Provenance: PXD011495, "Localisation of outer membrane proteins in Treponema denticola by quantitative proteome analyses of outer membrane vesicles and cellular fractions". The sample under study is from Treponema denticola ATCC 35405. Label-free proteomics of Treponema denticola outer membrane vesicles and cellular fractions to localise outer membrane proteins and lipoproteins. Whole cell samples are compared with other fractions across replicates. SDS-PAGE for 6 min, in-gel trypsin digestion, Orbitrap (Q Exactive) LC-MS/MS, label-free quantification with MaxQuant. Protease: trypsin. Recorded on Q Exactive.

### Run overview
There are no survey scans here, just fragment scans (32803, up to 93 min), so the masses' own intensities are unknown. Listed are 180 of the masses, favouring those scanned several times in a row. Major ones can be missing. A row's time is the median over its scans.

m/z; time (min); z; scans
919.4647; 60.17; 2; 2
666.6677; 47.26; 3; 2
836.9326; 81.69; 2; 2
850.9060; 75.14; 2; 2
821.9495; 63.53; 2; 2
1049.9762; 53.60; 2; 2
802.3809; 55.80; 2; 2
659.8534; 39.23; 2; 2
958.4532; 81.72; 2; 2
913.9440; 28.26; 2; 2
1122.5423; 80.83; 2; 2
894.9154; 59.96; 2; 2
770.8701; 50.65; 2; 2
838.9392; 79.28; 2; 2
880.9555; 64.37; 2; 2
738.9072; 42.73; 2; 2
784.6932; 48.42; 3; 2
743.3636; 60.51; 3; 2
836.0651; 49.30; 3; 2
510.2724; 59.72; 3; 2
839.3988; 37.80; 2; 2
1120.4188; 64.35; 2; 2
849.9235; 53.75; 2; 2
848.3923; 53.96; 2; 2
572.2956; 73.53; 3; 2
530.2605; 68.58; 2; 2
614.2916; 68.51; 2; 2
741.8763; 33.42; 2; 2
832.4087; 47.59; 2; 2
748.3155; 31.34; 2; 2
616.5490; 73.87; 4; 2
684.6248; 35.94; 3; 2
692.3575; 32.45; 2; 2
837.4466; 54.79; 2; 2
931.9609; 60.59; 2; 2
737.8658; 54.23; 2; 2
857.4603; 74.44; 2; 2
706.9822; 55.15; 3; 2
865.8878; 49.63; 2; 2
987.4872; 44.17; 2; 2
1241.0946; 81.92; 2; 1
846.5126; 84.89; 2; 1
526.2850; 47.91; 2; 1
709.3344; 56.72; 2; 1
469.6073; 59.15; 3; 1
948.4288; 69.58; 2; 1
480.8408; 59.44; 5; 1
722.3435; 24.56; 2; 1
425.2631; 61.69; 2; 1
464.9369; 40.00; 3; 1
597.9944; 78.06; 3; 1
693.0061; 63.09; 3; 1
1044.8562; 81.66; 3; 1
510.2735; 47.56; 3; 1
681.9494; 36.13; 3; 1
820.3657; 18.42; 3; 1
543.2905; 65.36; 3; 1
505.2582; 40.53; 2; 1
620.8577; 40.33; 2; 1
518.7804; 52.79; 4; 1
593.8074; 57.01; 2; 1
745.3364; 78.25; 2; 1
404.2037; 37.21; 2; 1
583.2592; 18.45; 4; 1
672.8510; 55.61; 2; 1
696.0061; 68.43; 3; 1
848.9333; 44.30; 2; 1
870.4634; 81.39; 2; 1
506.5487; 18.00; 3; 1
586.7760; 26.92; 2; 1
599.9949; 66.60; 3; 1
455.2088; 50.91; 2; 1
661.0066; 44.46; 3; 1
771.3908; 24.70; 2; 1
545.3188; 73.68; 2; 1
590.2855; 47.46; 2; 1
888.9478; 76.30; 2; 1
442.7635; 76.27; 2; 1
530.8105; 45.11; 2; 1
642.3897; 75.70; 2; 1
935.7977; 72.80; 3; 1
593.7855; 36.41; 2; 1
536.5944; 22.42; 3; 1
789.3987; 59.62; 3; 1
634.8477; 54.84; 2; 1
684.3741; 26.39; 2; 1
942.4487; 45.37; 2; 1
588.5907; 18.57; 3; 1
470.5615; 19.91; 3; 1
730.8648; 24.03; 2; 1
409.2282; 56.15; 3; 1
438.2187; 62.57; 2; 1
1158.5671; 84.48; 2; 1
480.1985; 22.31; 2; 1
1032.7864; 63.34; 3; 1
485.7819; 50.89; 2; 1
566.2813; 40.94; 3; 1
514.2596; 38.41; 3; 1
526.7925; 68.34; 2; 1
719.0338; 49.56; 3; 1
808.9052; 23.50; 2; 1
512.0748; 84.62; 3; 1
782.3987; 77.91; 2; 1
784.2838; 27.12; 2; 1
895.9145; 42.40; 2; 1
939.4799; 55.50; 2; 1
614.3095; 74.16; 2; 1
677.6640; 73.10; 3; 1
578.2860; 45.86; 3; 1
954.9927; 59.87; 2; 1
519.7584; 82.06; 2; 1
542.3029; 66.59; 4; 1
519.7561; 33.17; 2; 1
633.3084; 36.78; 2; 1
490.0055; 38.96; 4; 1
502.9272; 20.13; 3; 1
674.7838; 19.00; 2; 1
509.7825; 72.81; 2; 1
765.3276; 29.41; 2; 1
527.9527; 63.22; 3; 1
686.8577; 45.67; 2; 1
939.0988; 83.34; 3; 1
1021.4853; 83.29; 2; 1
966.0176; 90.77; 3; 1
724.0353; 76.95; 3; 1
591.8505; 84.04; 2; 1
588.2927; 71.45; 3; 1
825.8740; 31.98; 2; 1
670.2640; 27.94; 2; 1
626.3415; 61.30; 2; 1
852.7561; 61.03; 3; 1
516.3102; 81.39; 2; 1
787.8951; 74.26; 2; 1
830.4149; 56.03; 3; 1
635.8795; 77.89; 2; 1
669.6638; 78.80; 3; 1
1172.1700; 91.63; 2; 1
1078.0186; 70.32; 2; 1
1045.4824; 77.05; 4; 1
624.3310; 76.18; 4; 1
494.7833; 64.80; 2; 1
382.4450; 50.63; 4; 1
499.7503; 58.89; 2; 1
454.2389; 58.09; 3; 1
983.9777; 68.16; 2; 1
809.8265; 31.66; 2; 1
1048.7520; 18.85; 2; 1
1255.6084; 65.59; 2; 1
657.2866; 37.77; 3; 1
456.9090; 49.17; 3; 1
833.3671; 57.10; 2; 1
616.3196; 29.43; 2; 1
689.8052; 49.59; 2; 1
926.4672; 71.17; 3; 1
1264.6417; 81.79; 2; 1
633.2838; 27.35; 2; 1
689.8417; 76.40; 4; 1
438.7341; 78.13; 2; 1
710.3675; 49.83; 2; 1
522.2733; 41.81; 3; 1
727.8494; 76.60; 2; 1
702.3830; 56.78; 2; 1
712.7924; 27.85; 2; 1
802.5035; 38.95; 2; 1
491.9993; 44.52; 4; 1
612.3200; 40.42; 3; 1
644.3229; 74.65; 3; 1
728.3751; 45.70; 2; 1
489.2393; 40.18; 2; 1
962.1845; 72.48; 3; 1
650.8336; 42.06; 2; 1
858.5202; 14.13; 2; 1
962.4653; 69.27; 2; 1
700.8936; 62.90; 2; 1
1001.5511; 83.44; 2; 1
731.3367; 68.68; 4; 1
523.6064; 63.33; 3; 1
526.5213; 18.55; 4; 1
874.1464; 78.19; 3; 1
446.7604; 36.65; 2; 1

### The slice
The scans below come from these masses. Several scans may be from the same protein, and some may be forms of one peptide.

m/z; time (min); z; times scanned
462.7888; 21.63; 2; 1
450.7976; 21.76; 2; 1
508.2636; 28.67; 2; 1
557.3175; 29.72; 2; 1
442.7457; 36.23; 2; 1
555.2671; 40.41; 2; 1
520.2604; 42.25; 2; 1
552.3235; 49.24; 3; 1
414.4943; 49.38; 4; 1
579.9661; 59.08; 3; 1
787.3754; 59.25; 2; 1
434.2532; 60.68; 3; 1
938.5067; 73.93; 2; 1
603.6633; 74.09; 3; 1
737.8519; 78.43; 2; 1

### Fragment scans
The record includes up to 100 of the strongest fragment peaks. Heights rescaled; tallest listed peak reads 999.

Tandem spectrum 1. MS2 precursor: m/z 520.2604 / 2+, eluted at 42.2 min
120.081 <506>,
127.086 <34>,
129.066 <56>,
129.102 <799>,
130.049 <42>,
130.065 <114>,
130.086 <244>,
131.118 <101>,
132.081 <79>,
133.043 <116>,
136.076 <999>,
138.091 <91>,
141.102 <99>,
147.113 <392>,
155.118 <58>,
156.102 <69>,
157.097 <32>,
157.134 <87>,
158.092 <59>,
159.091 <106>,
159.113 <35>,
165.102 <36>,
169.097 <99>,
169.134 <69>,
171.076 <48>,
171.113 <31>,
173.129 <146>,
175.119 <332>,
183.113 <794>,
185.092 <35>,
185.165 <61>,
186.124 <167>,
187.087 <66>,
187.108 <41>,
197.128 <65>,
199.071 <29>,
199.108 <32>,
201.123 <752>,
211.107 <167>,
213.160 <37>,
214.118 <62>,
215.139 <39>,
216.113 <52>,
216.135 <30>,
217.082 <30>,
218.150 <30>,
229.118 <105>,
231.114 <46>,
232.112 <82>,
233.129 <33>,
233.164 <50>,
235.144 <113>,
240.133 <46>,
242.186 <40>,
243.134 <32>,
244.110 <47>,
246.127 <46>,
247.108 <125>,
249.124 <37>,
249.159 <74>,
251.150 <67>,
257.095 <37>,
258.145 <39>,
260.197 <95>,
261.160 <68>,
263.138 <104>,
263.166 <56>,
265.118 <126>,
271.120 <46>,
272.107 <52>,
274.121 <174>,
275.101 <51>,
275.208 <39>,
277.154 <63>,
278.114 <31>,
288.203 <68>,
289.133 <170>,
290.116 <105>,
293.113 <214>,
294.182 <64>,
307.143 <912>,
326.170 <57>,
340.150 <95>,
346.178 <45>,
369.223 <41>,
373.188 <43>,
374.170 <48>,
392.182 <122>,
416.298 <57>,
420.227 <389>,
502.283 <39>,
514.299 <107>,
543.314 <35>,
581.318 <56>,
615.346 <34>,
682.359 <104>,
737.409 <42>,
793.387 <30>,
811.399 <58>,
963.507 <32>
Peptide call: EVEYVIC(cam)K, confident, 98%
Protein: Thiamine ABC transporter, thiamine-binding protein (TDE_0143, Q73RE6)
Assigned peaks:
- 136.08: imm(Y)
- 307.14: y2
- 129.10: y1-H2O
- 201.12: a2
- 147.11: y1
- 420.23: y3
- 130.09: y1-NH3
- 289.13: y2-H2O
- 211.11: b2-H2O
- 392.18: internal VEY
- 133.04: imm(C(cam))
- 290.12: y2-NH3
- 229.12: b2
- 682.36: y5
- 340.15: b3-H2O
- 811.40: y6
- 374.17: internal VEY-H2O
- 373.19: internal VIC(cam)
- 793.39: y6-H2O

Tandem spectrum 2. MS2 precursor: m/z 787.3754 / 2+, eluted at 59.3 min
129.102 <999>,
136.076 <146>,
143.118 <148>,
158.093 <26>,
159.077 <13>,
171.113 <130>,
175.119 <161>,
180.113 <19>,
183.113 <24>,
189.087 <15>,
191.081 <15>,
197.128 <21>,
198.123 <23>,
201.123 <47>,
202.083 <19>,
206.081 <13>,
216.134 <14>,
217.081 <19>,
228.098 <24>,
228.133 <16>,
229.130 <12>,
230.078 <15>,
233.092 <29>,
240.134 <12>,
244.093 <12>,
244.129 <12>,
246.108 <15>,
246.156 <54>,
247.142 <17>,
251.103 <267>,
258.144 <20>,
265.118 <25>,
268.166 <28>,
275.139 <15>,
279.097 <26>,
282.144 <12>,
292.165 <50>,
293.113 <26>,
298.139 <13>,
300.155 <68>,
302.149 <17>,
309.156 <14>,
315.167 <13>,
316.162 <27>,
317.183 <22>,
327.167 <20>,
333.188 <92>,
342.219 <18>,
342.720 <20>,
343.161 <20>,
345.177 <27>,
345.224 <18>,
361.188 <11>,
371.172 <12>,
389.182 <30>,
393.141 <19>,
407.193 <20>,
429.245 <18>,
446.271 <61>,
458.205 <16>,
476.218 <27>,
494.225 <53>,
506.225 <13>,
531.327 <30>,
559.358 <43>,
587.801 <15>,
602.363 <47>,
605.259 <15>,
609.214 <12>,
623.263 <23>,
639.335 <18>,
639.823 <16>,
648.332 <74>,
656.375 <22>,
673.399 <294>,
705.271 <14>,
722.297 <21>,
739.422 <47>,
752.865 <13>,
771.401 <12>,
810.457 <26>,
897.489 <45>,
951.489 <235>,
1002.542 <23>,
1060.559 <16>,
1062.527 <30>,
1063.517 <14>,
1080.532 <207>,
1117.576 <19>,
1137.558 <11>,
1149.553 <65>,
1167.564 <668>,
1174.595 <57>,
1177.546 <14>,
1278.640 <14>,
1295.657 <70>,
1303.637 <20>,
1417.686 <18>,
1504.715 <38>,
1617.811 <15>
Peptide call: not identified

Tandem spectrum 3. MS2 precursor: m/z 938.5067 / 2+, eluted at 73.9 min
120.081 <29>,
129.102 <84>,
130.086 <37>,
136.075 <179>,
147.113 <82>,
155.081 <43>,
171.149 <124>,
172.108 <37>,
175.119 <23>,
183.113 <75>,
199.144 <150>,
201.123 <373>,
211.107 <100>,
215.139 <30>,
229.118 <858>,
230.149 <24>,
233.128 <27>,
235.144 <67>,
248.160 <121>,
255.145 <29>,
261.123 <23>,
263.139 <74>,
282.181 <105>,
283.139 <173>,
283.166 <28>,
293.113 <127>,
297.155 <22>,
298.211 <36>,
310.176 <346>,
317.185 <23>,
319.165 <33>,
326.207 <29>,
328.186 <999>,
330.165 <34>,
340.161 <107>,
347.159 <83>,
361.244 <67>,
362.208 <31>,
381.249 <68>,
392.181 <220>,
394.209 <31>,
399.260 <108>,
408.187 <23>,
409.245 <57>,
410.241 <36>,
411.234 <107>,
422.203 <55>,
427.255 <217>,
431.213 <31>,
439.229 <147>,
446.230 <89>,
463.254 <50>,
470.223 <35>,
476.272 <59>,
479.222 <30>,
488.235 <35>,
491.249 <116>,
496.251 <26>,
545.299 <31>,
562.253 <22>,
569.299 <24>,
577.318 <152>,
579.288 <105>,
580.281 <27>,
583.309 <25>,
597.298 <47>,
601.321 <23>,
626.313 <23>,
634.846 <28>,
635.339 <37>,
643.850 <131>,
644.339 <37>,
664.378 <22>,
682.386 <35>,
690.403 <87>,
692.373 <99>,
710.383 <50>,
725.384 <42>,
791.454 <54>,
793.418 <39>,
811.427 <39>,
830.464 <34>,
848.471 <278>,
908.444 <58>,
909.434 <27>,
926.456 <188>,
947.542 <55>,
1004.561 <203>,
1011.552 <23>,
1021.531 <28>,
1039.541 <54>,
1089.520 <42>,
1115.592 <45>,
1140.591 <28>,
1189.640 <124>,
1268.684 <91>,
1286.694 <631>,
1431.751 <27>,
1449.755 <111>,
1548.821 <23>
Peptide call: EVVVYPGQGVGTITDITK, confident, 99%
Protein: Transcriptional regulator, putative (TDE_2290, Q73KC8)
Assigned peaks:
- 328.19: b3
- 229.12: b2
- 1286.69: y13
- 201.12: a2
- 310.18: b3-H2O
- 848.47: y8
- 427.26: b4
- 1004.56: y10
- 136.08: imm(Y)
- 283.14: internal PGQ
- 577.32: y5
- 199.14: internal VV
- 439.23: internal PGQGV
- 643.85: y13²⁺
- 1189.64: y12
- 171.15: internal VV-CO
- 248.16: y2
- 1449.76: y14
- 399.26: a4
- 340.16: internal PGQG
- 211.11: b2-H2O
- 1268.68: y13-H2O
- 690.40: y6
- 129.10: y1-H2O
- 147.11: y1
- 263.14: internal VY
- 235.14: internal VY-CO
- 361.24: y3
- 476.27: y4
- 409.25: b4-H2O
- 947.54: y9
- 791.45: y7
- 1115.59: y11-NH3
- 155.08: internal PG
- 725.38: y14²⁺
- 130.09: y1-NH3
- 635.34: y13-NH3²⁺
- 298.21: internal VVV
- 330.17: internal ITD
- 830.46: y8-H2O
- 362.21: internal VVY
- 431.21: internal TITD
- 215.14: internal TI
- 634.85: y13-H2O²⁺
- 233.13: internal YP-CO
- 1431.75: y14-H2O
- 496.25: internal PGQGVG
- 230.15: y2-H2O
- 1548.82: y15
- 261.12: internal YP

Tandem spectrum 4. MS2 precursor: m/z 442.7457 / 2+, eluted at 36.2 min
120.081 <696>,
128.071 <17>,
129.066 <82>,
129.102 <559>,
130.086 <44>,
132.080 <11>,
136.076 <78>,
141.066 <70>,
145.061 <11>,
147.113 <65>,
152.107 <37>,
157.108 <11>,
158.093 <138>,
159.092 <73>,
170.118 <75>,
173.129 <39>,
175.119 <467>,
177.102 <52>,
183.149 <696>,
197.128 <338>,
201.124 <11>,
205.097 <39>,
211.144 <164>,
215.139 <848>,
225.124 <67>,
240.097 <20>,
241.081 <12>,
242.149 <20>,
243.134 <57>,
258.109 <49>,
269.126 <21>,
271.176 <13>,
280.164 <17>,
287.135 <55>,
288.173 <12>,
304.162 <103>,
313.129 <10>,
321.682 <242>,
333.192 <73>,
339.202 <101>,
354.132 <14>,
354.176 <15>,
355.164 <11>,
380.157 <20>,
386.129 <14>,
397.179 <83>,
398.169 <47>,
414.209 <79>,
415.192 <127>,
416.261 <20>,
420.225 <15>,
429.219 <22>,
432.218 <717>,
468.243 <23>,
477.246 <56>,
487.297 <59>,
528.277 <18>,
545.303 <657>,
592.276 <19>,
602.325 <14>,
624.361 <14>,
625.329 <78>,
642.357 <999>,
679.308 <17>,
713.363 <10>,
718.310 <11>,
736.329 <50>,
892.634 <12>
Peptide call: ELPIQER, probable, 90%
Protein: Transcriptional regulator, putative (TDE_2290, Q73KC8)
Assigned peaks:
- 642.36: y5
- 215.14: a2
- 432.22: y3
- 183.15: internal LP-CO
- 545.30: y4
- 175.12: y1
- 321.68: y5²⁺
- 211.14: internal LP
- 158.09: y1-NH3
- 415.19: y3-NH3
- 304.16: y2
- 339.20: internal PIQ
- 414.21: y3-H2O
- 625.33: y5-NH3
- 225.12: b2-H2O
- 243.13: b2
- 287.14: y2-NH3
- 258.11: internal QE
- 468.24: internal PIQE
- 242.15: internal IQ
- 240.10: internal QE-H2O
- 528.28: y4-NH3
- 157.11: y1-H2O

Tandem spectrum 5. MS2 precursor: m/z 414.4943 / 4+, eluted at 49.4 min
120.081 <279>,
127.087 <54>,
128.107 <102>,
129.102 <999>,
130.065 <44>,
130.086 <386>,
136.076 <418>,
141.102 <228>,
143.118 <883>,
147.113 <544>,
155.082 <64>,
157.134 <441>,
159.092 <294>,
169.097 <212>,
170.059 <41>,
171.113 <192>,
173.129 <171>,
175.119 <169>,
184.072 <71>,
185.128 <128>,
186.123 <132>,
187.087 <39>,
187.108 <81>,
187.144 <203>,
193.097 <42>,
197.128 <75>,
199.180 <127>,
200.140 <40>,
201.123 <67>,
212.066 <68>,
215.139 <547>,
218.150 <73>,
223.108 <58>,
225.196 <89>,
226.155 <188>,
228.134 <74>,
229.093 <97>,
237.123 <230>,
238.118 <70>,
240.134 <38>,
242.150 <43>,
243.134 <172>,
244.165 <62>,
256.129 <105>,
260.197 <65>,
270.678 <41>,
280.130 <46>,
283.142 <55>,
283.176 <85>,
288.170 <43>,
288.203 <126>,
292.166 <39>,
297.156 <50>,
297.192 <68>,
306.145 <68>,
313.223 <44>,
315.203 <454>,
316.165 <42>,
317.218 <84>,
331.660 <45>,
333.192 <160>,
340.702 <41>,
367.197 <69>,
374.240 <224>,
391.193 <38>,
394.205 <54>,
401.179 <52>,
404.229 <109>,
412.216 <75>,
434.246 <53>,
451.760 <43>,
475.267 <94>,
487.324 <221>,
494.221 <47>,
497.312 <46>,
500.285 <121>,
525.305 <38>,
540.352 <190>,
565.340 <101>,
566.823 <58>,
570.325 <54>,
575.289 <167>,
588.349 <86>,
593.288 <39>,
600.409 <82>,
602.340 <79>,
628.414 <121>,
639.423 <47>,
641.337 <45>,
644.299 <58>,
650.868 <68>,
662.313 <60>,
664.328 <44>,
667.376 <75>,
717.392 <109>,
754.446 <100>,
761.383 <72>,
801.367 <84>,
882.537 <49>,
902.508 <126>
Peptide call: GLALPASYKDVPKPAK, confident, 99%
Protein: Thiamine ABC transporter, thiamine-binding protein (TDE_0143, Q73RE6)
Assigned peaks:
- 129.10: y1-H2O
- 143.12: a2
- 147.11: y1
- 315.20: y3
- 136.08: imm(Y)
- 130.09: y1-NH3
- 171.11: b2
- 540.35: y5
- 256.13: internal PAS
- 754.45: y7
- 602.34: y11²⁺
- 218.15: y2
- 238.12: internal PAS-H2O
- 650.87: y12²⁺
- 297.19: y3-H2O
- 201.12: y2-NH3
- 662.31: internal PASYKD
- 566.82: y10²⁺
- 434.25: y12³⁺
- 882.54: y8
- 639.42: y6
- 494.22: internal SYKD
- 242.15: b3
- 270.68: y5²⁺
- 200.14: y2-H2O

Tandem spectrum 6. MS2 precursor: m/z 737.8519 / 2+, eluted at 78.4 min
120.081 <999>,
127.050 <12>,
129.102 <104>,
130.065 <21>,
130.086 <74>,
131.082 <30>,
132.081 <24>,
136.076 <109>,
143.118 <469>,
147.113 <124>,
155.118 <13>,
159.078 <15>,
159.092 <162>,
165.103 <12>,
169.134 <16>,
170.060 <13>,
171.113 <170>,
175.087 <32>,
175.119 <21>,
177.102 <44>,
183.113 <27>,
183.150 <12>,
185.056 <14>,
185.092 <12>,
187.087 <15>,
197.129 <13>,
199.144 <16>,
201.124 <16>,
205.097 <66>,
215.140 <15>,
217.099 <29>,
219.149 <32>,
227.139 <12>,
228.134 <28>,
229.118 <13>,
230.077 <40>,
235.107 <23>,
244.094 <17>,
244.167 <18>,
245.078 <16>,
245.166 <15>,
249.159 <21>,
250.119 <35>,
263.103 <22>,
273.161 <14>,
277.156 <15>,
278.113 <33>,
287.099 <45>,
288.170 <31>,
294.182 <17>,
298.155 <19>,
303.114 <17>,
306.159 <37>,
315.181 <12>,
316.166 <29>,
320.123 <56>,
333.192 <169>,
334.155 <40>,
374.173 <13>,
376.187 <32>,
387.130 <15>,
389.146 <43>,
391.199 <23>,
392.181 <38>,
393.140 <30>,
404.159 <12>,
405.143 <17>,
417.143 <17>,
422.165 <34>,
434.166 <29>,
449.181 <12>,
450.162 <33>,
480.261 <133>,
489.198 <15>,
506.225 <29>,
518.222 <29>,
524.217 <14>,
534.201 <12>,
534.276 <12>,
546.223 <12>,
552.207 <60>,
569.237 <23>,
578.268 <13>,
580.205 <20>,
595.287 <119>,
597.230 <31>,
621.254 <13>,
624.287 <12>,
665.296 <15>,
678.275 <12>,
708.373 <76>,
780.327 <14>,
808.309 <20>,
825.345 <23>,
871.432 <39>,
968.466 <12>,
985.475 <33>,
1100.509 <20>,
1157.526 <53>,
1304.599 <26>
Peptide call: AVFGDNYLDFWK, confident, 99%
Protein: Thiamine ABC transporter, thiamine-binding protein (TDE_0143, Q73RE6)
Assigned peaks:
- 120.08: imm(F)
- 143.12: a2
- 171.11: b2
- 333.19: y2
- 159.09: imm(W)
- 480.26: y3
- 147.11: y1
- 595.29: y4
- 136.08: imm(Y)
- 129.10: y1-H2O
- 708.37: y5
- 130.09: y1-NH3
- 205.10: internal FG
- 320.12: internal FGD
- 1157.53: y9
- 287.10: internal GDN
- 177.10: internal FG-CO
- 230.08: internal DN
- 334.16: internal FW
- 871.43: y6
- 392.18: internal YLD
- 306.16: internal FW-CO
- 250.12: internal NY-CO
- 278.11: internal NY
- 985.48: y7
- 450.16: internal GDNY
- 376.19: internal LDF
- 393.14: internal DNY
- 316.17: y2-NH3
- 434.17: internal FGDN
- 506.23: internal DNYL
- 1304.60: y10
- 391.20: internal NYL
- 235.11: internal DF-CO
- 263.10: internal DF
- 249.16: internal YL-CO
- 1100.51: y8
- 201.12: internal LD-CO
- 277.16: internal YL
- 229.12: internal LD
- 449.18: internal DFW
- 315.18: y2-H2O

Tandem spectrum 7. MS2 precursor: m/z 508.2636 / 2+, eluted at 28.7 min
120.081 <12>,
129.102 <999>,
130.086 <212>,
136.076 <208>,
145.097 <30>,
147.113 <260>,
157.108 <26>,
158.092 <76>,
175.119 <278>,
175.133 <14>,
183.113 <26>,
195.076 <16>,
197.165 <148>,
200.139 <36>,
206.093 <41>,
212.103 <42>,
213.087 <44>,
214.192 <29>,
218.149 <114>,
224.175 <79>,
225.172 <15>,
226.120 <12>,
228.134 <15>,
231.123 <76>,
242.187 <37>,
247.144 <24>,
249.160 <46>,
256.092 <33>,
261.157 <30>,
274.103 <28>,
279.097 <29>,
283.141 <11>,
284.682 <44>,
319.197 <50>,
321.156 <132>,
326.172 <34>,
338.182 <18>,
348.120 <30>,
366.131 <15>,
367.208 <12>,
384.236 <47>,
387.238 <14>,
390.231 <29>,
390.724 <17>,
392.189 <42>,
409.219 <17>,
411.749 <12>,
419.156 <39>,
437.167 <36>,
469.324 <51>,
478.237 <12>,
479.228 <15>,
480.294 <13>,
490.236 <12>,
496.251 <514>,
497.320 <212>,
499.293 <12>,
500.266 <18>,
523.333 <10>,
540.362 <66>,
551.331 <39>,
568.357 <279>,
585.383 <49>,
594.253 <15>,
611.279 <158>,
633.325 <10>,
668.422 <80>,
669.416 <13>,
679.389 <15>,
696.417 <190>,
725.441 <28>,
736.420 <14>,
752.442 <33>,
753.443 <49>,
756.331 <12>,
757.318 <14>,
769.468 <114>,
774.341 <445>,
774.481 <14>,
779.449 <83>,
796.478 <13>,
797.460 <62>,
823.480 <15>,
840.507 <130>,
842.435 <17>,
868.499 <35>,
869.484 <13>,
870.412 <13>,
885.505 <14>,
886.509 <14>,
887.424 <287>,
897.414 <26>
Peptide call: KLYDSAYR, confident, 99%
Protein: Transcriptional regulator, putative (TDE_2290, Q73KC8)
Assigned peaks:
- 496.25: y4
- 774.34: y6
- 887.42: y7
- 175.12: y1
- 136.08: imm(Y)
- 611.28: y5
- 321.16: y2-NH3
- 224.18: b2-H2O
- 158.09: y1-NH3
- 392.19: y3-NH3
- 242.19: b2
- 437.17: internal YDSA
- 256.09: internal DSA-H2O
- 348.12: internal YDS-H2O
- 214.19: a2
- 274.10: internal DSA
- 157.11: y1-H2O
- 338.18: y2
- 409.22: y3
- 366.13: internal YDS
- 594.25: y5-NH3
- 479.23: y4-NH3
- 757.32: y6-NH3
- 387.24: b3-H2O
- 478.24: y4-H2O
- 756.33: y6-H2O
Probable co-eluting peptide: RLNLAQTAK/2 at m/z 507.81, with y1 147.11, y2 218.15, y3 319.20, b3 384.24, b4 497.32, b5 568.36, b6 696.42, b7 797.46, b8 868.50

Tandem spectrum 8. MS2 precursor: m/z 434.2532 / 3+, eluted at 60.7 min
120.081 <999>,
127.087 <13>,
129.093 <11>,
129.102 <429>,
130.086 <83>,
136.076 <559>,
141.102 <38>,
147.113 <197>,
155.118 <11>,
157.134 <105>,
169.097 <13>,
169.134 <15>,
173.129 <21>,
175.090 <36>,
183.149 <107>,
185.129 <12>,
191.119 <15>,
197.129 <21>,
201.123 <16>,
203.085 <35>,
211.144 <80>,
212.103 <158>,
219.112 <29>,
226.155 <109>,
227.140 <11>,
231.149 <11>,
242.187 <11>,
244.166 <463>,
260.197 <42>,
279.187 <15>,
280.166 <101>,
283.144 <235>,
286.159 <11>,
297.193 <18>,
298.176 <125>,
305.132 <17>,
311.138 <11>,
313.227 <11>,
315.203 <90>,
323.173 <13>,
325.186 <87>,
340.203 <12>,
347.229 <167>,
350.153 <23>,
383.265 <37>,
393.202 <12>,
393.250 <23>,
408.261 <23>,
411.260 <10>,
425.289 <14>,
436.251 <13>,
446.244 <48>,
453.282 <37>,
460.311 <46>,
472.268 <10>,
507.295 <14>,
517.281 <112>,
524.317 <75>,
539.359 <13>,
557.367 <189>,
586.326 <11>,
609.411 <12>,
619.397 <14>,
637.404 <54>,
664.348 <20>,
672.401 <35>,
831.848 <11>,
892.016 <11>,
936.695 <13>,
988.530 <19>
Peptide call: ALKPNIFAMAPK, confident, 99%
Protein: Thiamine ABC transporter, thiamine-binding protein (TDE_0143, Q73RE6)
Assigned peaks:
- 120.08: imm(F)
- 244.17: y2
- 129.10: y1-H2O
- 147.11: y1
- 212.10: internal PN
- 298.18: y3-NH3
- 517.28: y5
- 226.16: y2-H2O
- 157.13: a2
- 315.20: y3
- 325.19: internal PNI
- 130.09: y1-NH3
- 524.32: b5
- 637.40: b6
- 446.24: y4
- 141.10: internal AP-CO
- 453.28: internal LKPN
- 175.09: internal AM-CO
- 203.09: internal AM
- 219.11: internal FA
- 350.15: internal FAM
- 393.25: b4-NH3
- 197.13: b4-NH3²⁺
- 664.35: y6
- 988.53: y9
- 297.19: y3-H2O
- 191.12: internal FA-CO
- 507.30: b5-NH3
- 619.40: b6-H2O
- 169.10: internal AP
- 609.41: a6
- 185.13: b2
- 313.23: b3
- 242.19: internal LK
- 227.14: y2-NH3

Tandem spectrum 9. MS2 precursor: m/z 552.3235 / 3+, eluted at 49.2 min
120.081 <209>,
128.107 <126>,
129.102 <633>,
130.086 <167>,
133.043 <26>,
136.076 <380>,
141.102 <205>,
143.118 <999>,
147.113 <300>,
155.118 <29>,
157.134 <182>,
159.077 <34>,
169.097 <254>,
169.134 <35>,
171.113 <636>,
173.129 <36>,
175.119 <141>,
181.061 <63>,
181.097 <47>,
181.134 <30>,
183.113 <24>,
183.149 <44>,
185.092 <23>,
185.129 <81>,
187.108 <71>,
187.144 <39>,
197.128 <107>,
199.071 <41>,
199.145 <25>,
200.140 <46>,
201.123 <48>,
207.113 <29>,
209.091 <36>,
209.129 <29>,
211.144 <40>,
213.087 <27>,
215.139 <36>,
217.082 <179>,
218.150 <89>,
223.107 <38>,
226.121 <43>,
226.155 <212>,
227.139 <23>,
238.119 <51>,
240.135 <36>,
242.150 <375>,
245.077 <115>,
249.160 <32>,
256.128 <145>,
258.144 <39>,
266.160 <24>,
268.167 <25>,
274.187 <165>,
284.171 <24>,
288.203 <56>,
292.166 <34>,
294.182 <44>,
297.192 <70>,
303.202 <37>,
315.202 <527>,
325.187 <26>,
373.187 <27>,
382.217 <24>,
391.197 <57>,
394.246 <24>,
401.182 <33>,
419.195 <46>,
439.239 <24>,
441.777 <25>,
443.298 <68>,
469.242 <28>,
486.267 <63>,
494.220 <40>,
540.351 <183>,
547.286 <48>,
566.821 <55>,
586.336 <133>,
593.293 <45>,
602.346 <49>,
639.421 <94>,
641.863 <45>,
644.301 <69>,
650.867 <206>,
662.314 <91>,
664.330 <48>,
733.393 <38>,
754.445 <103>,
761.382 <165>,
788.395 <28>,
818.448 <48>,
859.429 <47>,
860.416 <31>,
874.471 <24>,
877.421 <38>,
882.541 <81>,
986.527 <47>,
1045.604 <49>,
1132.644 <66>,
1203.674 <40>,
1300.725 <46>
The same neutral mass as scan 5, in a different charge state and at about the same time. The peaks in common include that scan's y3, y5, y6, y7, y8, y10²⁺, y11²⁺ and y12²⁺.
Peptide call: GLALPASYKDVPKPAK, confident, 99%
Protein: Thiamine ABC transporter, thiamine-binding protein (TDE_0143, Q73RE6)
Assigned peaks:
- 143.12: a2
- 171.11: b2
- 129.10: y1-H2O
- 315.20: y3
- 136.08: imm(Y)
- 242.15: b3
- 147.11: y1
- 169.10: internal PA
- 226.16: internal PK
- 650.87: y12²⁺
- 141.10: internal PA-CO
- 540.35: y5
- 157.13: internal LA-CO
- 130.09: y1-NH3
- 256.13: internal PAS
- 197.13: internal VP
- 754.45: y7
- 639.42: y6
- 662.31: internal PASYKD
- 218.15: y2
- 882.54: y8
- 185.13: internal LA
- 297.19: y3-H2O
- 443.30: y4
- 1132.64: y10
- 566.82: y10²⁺
- 238.12: internal PAS-H2O
- 602.35: y11²⁺
- 1045.60: y9
- 201.12: y2-NH3
- 547.29: internal PASYK
- 200.14: y2-H2O
- 419.20: internal PASY
- 1300.73: y12
- 641.86: y12-H2O²⁺
- 183.15: internal LP-CO
- 211.14: internal LP
- 1203.67: y11
- 169.13: internal VP-CO
- 159.08: internal AS
- 292.17: internal YK
- 441.78: y8²⁺
- 394.25: internal PKPA

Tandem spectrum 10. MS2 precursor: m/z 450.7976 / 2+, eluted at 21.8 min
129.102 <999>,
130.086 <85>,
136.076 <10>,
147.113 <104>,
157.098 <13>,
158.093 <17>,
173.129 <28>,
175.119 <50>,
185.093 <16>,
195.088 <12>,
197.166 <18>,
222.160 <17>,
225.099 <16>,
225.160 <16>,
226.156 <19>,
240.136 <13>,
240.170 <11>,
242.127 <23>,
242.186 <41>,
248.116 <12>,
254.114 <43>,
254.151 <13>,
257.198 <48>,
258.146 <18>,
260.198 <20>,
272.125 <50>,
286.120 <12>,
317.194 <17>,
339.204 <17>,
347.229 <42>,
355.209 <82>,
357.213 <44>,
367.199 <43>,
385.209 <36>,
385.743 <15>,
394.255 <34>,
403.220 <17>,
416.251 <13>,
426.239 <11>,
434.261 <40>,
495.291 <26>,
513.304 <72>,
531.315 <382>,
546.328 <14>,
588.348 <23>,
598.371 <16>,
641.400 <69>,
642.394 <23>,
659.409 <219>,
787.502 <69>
Peptide call: IKKPSSLK, confident, 99%
Protein: Thiamine ABC transporter, thiamine-binding protein (TDE_0143, Q73RE6)
Assigned peaks:
- 129.10: y1-H2O
- 531.32: y5
- 659.41: y6
- 147.11: y1
- 130.09: y1-NH3
- 513.30: y5-H2O
- 787.50: y7
- 641.40: b6
- 272.13: internal PSS
- 257.20: internal KK
- 254.11: internal PSS-H2O
- 347.23: y3
- 242.19: b2
- 434.26: y4
- 385.21: internal PSSL
- 394.26: y7²⁺
- 260.20: y2
- 226.16: internal KP
- 225.16: b2-NH3
- 185.09: internal PS
- 385.74: y7-NH3²⁺
- 416.25: y4-H2O
- 157.10: internal PS-CO

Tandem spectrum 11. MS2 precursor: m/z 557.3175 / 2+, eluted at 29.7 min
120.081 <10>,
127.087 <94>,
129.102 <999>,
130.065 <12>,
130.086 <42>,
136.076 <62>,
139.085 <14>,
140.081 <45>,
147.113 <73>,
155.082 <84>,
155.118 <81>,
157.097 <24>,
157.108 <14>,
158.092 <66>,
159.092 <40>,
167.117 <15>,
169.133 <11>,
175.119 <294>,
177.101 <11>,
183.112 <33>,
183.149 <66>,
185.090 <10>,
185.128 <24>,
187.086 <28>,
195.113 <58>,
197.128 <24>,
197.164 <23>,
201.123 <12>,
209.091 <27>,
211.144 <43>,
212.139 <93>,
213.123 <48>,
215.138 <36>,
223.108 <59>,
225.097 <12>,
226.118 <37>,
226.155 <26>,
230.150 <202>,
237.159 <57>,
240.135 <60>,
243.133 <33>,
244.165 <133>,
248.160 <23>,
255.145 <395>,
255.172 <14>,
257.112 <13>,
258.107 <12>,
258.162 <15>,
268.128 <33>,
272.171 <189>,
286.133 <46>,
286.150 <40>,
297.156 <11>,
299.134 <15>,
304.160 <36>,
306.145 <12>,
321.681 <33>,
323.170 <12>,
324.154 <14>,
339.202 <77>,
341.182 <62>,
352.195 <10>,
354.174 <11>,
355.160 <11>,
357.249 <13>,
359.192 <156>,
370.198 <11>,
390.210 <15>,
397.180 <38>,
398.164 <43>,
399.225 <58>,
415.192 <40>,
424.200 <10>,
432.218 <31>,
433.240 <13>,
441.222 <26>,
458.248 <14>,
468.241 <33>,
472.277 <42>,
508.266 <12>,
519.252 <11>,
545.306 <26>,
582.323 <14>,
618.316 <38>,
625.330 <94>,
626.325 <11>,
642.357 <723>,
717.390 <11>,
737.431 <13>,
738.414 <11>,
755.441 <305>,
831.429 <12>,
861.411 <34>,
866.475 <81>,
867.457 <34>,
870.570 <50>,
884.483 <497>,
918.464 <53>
Compared with scan 4, the neutral mass is about 229.14 Da heavier. Recurring here: scan 4's y1, y2, y3, y4, y5 and y5²⁺. Moved by the same mass: scan 4's b2 to 472.28 (b4 here).
Peptide call: TKELPIQER, confident, 99%
Protein: Transcriptional regulator, putative (TDE_2290, Q73KC8)
Assigned peaks:
- 642.36: y5
- 884.48: y7
- 755.44: y6
- 175.12: y1
- 230.15: b2
- 359.19: b3
- 625.33: y5-NH3
- 212.14: b2-H2O
- 866.48: y7-H2O
- 339.20: internal PIQ
- 158.09: y1-NH3
- 183.15: internal LP-CO
- 341.18: b3-H2O
- 213.12: b2-NH3
- 211.14: internal LP
- 472.28: b4
- 415.19: y3-NH3
- 286.15: y2-H2O
- 304.16: y2
- 215.14: internal EL-CO
- 867.46: y7-NH3
- 243.13: internal EL
- 321.68: y5²⁺
- 432.22: y3
- 545.31: y4
- 157.11: y1-H2O
- 737.43: y6-H2O
- 258.11: internal QE
- 738.41: y6-NH3

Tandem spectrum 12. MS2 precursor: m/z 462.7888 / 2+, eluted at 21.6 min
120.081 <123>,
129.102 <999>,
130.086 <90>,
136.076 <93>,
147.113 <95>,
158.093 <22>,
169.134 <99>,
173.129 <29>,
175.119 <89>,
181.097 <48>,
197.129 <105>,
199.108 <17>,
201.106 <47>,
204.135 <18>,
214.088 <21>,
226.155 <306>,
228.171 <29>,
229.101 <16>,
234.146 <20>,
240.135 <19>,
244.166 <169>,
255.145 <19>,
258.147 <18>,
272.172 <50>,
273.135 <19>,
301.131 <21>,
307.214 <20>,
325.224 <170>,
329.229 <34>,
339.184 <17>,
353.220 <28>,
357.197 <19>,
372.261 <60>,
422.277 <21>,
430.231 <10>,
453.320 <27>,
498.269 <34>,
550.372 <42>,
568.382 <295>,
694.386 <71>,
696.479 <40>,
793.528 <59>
Peptide call: MPKPVKPK, confident, 99%
Protein: Membrane protein, putative (TDE_0866, Q73PD3)
Assigned peaks:
- 129.10: y1-H2O
- 226.16: y2-H2O
- 568.38: y5
- 325.22: internal KPV
- 244.17: y2
- 147.11: y1
- 130.09: y1-NH3
- 372.26: y3
- 793.53: y7
- 201.11: a2
- 550.37: internal PKPVK
- 696.48: y6
- 453.32: y4-H2O
- 422.28: internal PKPV
- 357.20: b3
- 339.18: b3-H2O
- 229.10: b2

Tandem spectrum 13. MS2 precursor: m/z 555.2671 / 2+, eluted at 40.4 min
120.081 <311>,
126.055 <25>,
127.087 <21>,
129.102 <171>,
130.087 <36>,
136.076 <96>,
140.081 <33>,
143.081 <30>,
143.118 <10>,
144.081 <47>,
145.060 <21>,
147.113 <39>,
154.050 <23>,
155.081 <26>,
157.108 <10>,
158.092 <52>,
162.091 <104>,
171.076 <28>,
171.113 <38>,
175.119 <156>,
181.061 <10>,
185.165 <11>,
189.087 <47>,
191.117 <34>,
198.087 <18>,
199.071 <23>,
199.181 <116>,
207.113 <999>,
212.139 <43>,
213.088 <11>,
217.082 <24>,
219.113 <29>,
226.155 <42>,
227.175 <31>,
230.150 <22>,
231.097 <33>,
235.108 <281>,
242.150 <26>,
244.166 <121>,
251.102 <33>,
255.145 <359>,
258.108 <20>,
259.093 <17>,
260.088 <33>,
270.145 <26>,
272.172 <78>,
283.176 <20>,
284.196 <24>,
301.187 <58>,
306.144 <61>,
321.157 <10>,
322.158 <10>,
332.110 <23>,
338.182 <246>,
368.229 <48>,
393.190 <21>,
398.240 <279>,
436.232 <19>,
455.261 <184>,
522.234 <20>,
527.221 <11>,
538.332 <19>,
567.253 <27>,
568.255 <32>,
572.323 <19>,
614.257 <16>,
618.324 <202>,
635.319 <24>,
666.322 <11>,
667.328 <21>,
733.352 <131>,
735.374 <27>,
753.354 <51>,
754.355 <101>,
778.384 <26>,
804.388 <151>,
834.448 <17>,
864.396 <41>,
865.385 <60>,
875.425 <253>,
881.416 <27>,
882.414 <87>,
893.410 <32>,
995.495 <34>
Peptide call: SFAADYGPGPK, confident, 99%
Protein: Thiamine ABC transporter, thiamine-binding protein (TDE_0143, Q73RE6)
Assigned peaks:
- 207.11: a2
- 120.08: imm(F)
- 235.11: b2
- 398.24: y4
- 875.43: y9
- 618.32: y6
- 455.26: y5
- 129.10: y1-H2O
- 804.39: y8
- 733.35: y7
- 244.17: y2
- 136.08: imm(Y)
- 306.14: b3
- 301.19: y3
- 226.16: y2-H2O
- 147.11: y1
- 130.09: y1-NH3
- 191.12: internal FA-CO
- 143.08: internal AA
- 219.11: internal FA
- 155.08: internal GP
- 127.09: internal GP-CO
- 283.18: y3-H2O
- 258.11: internal AAD
Probable co-eluting peptide: ILQSVNDYR/2 at m/z 554.29, with y1 175.12, b2 227.18, y2 338.18, y4 567.25, y5 666.32, y6 753.35, y7 881.42

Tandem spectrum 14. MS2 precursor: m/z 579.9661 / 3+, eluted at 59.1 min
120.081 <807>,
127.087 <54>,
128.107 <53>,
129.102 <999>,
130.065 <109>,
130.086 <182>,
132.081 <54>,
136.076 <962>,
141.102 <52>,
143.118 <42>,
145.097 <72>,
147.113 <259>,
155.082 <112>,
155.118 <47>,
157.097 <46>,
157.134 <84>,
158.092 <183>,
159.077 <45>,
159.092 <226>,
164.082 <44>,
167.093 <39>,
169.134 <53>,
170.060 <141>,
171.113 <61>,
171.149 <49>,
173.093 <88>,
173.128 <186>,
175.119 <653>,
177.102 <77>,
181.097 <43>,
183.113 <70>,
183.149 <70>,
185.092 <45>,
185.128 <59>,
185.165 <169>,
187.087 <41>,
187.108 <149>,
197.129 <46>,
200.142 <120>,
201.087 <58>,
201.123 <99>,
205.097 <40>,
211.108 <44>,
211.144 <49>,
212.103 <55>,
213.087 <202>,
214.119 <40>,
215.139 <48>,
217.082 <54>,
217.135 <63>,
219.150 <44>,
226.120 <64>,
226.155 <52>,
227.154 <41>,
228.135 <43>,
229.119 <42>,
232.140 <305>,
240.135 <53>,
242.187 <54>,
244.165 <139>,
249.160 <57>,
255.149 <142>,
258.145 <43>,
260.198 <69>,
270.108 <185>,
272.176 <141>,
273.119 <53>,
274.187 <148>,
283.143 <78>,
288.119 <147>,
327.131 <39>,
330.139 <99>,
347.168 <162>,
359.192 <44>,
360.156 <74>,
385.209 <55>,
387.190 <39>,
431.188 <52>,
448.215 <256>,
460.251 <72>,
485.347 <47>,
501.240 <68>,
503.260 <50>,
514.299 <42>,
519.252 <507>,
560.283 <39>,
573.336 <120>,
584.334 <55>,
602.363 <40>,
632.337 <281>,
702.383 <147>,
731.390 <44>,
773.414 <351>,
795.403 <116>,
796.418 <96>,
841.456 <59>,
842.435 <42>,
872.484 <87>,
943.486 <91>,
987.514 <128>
Peptide call: LKEVNPDFYLATGDR, confident, 98%
Protein: Iron compound ABC transporter, periplasmic iron compound-binding protein (TDE_1180, Q73NH2)
Assigned peaks:
- 136.08: imm(Y)
- 120.08: imm(F)
- 175.12: y1
- 519.25: y5
- 632.34: y6
- 448.22: y4
- 158.09: y1-NH3
- 347.17: y3
- 795.40: y7
- 330.14: y3-NH3
- 796.42: b7
- 943.49: b8
- 360.16: internal PDF
- 501.24: y5-H2O
- 242.19: b2
- 273.12: y2-NH3
- 431.19: y4-NH3
- 327.13: internal NPD
Probable co-eluting peptide: ATDVAEIIDGR/2 at m/z 580.30, with b2 173.09, y2 232.14, b3 288.12, b4 387.19, y4 460.25, y5 573.34, y6 702.38, y7 773.41, y8 872.48, y9 987.51

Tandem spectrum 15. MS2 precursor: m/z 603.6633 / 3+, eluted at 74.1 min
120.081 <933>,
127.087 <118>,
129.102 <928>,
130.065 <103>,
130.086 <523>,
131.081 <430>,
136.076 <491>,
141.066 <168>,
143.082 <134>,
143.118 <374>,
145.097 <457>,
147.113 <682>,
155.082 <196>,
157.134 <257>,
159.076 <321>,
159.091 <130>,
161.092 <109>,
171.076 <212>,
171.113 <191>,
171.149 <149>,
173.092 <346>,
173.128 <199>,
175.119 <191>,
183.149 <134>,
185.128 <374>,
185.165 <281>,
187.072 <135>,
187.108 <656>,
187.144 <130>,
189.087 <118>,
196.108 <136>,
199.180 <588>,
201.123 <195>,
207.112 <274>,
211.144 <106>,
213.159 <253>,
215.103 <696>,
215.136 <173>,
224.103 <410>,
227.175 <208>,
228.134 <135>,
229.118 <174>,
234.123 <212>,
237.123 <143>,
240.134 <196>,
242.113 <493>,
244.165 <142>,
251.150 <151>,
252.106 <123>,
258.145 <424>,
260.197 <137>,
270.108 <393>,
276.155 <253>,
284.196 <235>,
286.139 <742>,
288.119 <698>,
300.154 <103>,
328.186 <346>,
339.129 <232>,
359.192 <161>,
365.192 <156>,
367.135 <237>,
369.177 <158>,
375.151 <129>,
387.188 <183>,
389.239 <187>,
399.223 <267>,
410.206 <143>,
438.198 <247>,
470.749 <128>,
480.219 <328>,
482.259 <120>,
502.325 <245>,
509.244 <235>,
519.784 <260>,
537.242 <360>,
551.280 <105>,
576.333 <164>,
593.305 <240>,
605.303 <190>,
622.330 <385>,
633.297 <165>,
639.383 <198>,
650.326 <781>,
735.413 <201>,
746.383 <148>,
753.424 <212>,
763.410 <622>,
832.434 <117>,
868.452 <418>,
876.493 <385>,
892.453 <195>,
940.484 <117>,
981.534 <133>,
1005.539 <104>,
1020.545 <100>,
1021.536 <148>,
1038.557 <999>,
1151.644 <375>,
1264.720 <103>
Peptide call: ASTADVLIGIDNHLIEK, confident, 99%
Protein: Thiamine ABC transporter, thiamine-binding protein (TDE_0143, Q73RE6)
Assigned peaks:
- 1038.56: y9
- 129.10: y1-H2O
- 286.14: internal ADV
- 288.12: internal TAD
- 147.11: y1
- 130.09: y1-NH3
- 242.11: b3-H2O
- 131.08: a2
- 258.15: y2-H2O
- 868.45: y7
- 270.11: internal TAD-H2O
- 1151.64: y10
- 328.19: internal DVL
- 480.22: internal IDNH
- 159.08: b2
- 399.22: internal ADVL
- 519.78: y9²⁺
- 276.16: y2
- 502.33: y4
- 367.14: internal DNH
- 284.20: internal LIG
- 753.42: y6
- 735.41: y6-H2O
- 639.38: y5
- 389.24: y3
- 387.19: internal TADV
- 141.07: b2-H2O
- 365.19: internal NHL
- 1021.54: y9-NH3
- 981.53: y8
- 375.15: internal STAD
- 1264.72: y11
- 1020.55: y9-H2O

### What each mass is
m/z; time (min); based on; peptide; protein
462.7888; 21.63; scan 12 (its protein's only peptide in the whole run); MPKPVKPK; Membrane protein, putative (Q73PD3) (rests on one peptide)
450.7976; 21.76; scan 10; IKKPSSLK; Thiamine ABC transporter, thiamine-binding protein (Q73RE6)
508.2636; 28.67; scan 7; KLYDSAYR; Transcriptional regulator, putative (Q73KC8)
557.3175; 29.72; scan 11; TKELPIQER; Transcriptional regulator, putative (Q73KC8)
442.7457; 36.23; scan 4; ELPIQER; Transcriptional regulator, putative (Q73KC8)
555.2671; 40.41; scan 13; SFAADYGPGPK; Thiamine ABC transporter, thiamine-binding protein (Q73RE6)
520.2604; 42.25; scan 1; EVEYVIC(cam)K; Thiamine ABC transporter, thiamine-binding protein (Q73RE6)
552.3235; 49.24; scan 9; GLALPASYKDVPKPAK; Thiamine ABC transporter, thiamine-binding protein (Q73RE6)
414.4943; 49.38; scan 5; GLALPASYKDVPKPAK; Thiamine ABC transporter, thiamine-binding protein (Q73RE6)
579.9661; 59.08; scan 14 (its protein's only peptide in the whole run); LKEVNPDFYLATGDR; Iron compound ABC transporter, periplasmic iron compound-binding protein (Q73NH2) (rests on one peptide)
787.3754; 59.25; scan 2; unassigned; -
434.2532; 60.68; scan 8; ALKPNIFAMAPK; Thiamine ABC transporter, thiamine-binding protein (Q73RE6)
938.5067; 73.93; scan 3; EVVVYPGQGVGTITDITK; Transcriptional regulator, putative (Q73KC8)
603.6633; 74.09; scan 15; ASTADVLIGIDNHLIEK; Thiamine ABC transporter, thiamine-binding protein (Q73RE6)
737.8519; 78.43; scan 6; AVFGDNYLDFWK; Thiamine ABC transporter, thiamine-binding protein (Q73RE6)

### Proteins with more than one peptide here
- Scans 1, 5, 6, 8, 9, 10, 13 and 15: 7 peptides of Thiamine ABC transporter, thiamine-binding protein (TDE_0143, Q73RE6). These scans cover residues 41-51, 63-70, 83-99, 147-154, 185-208 and 299-314 of its 336 residues.
- Scans 3, 4, 7 and 11: 4 peptides of Transcriptional regulator, putative (TDE_2290, Q73KC8). These scans cover residues 11-28 and 121-137 of its 208 residues.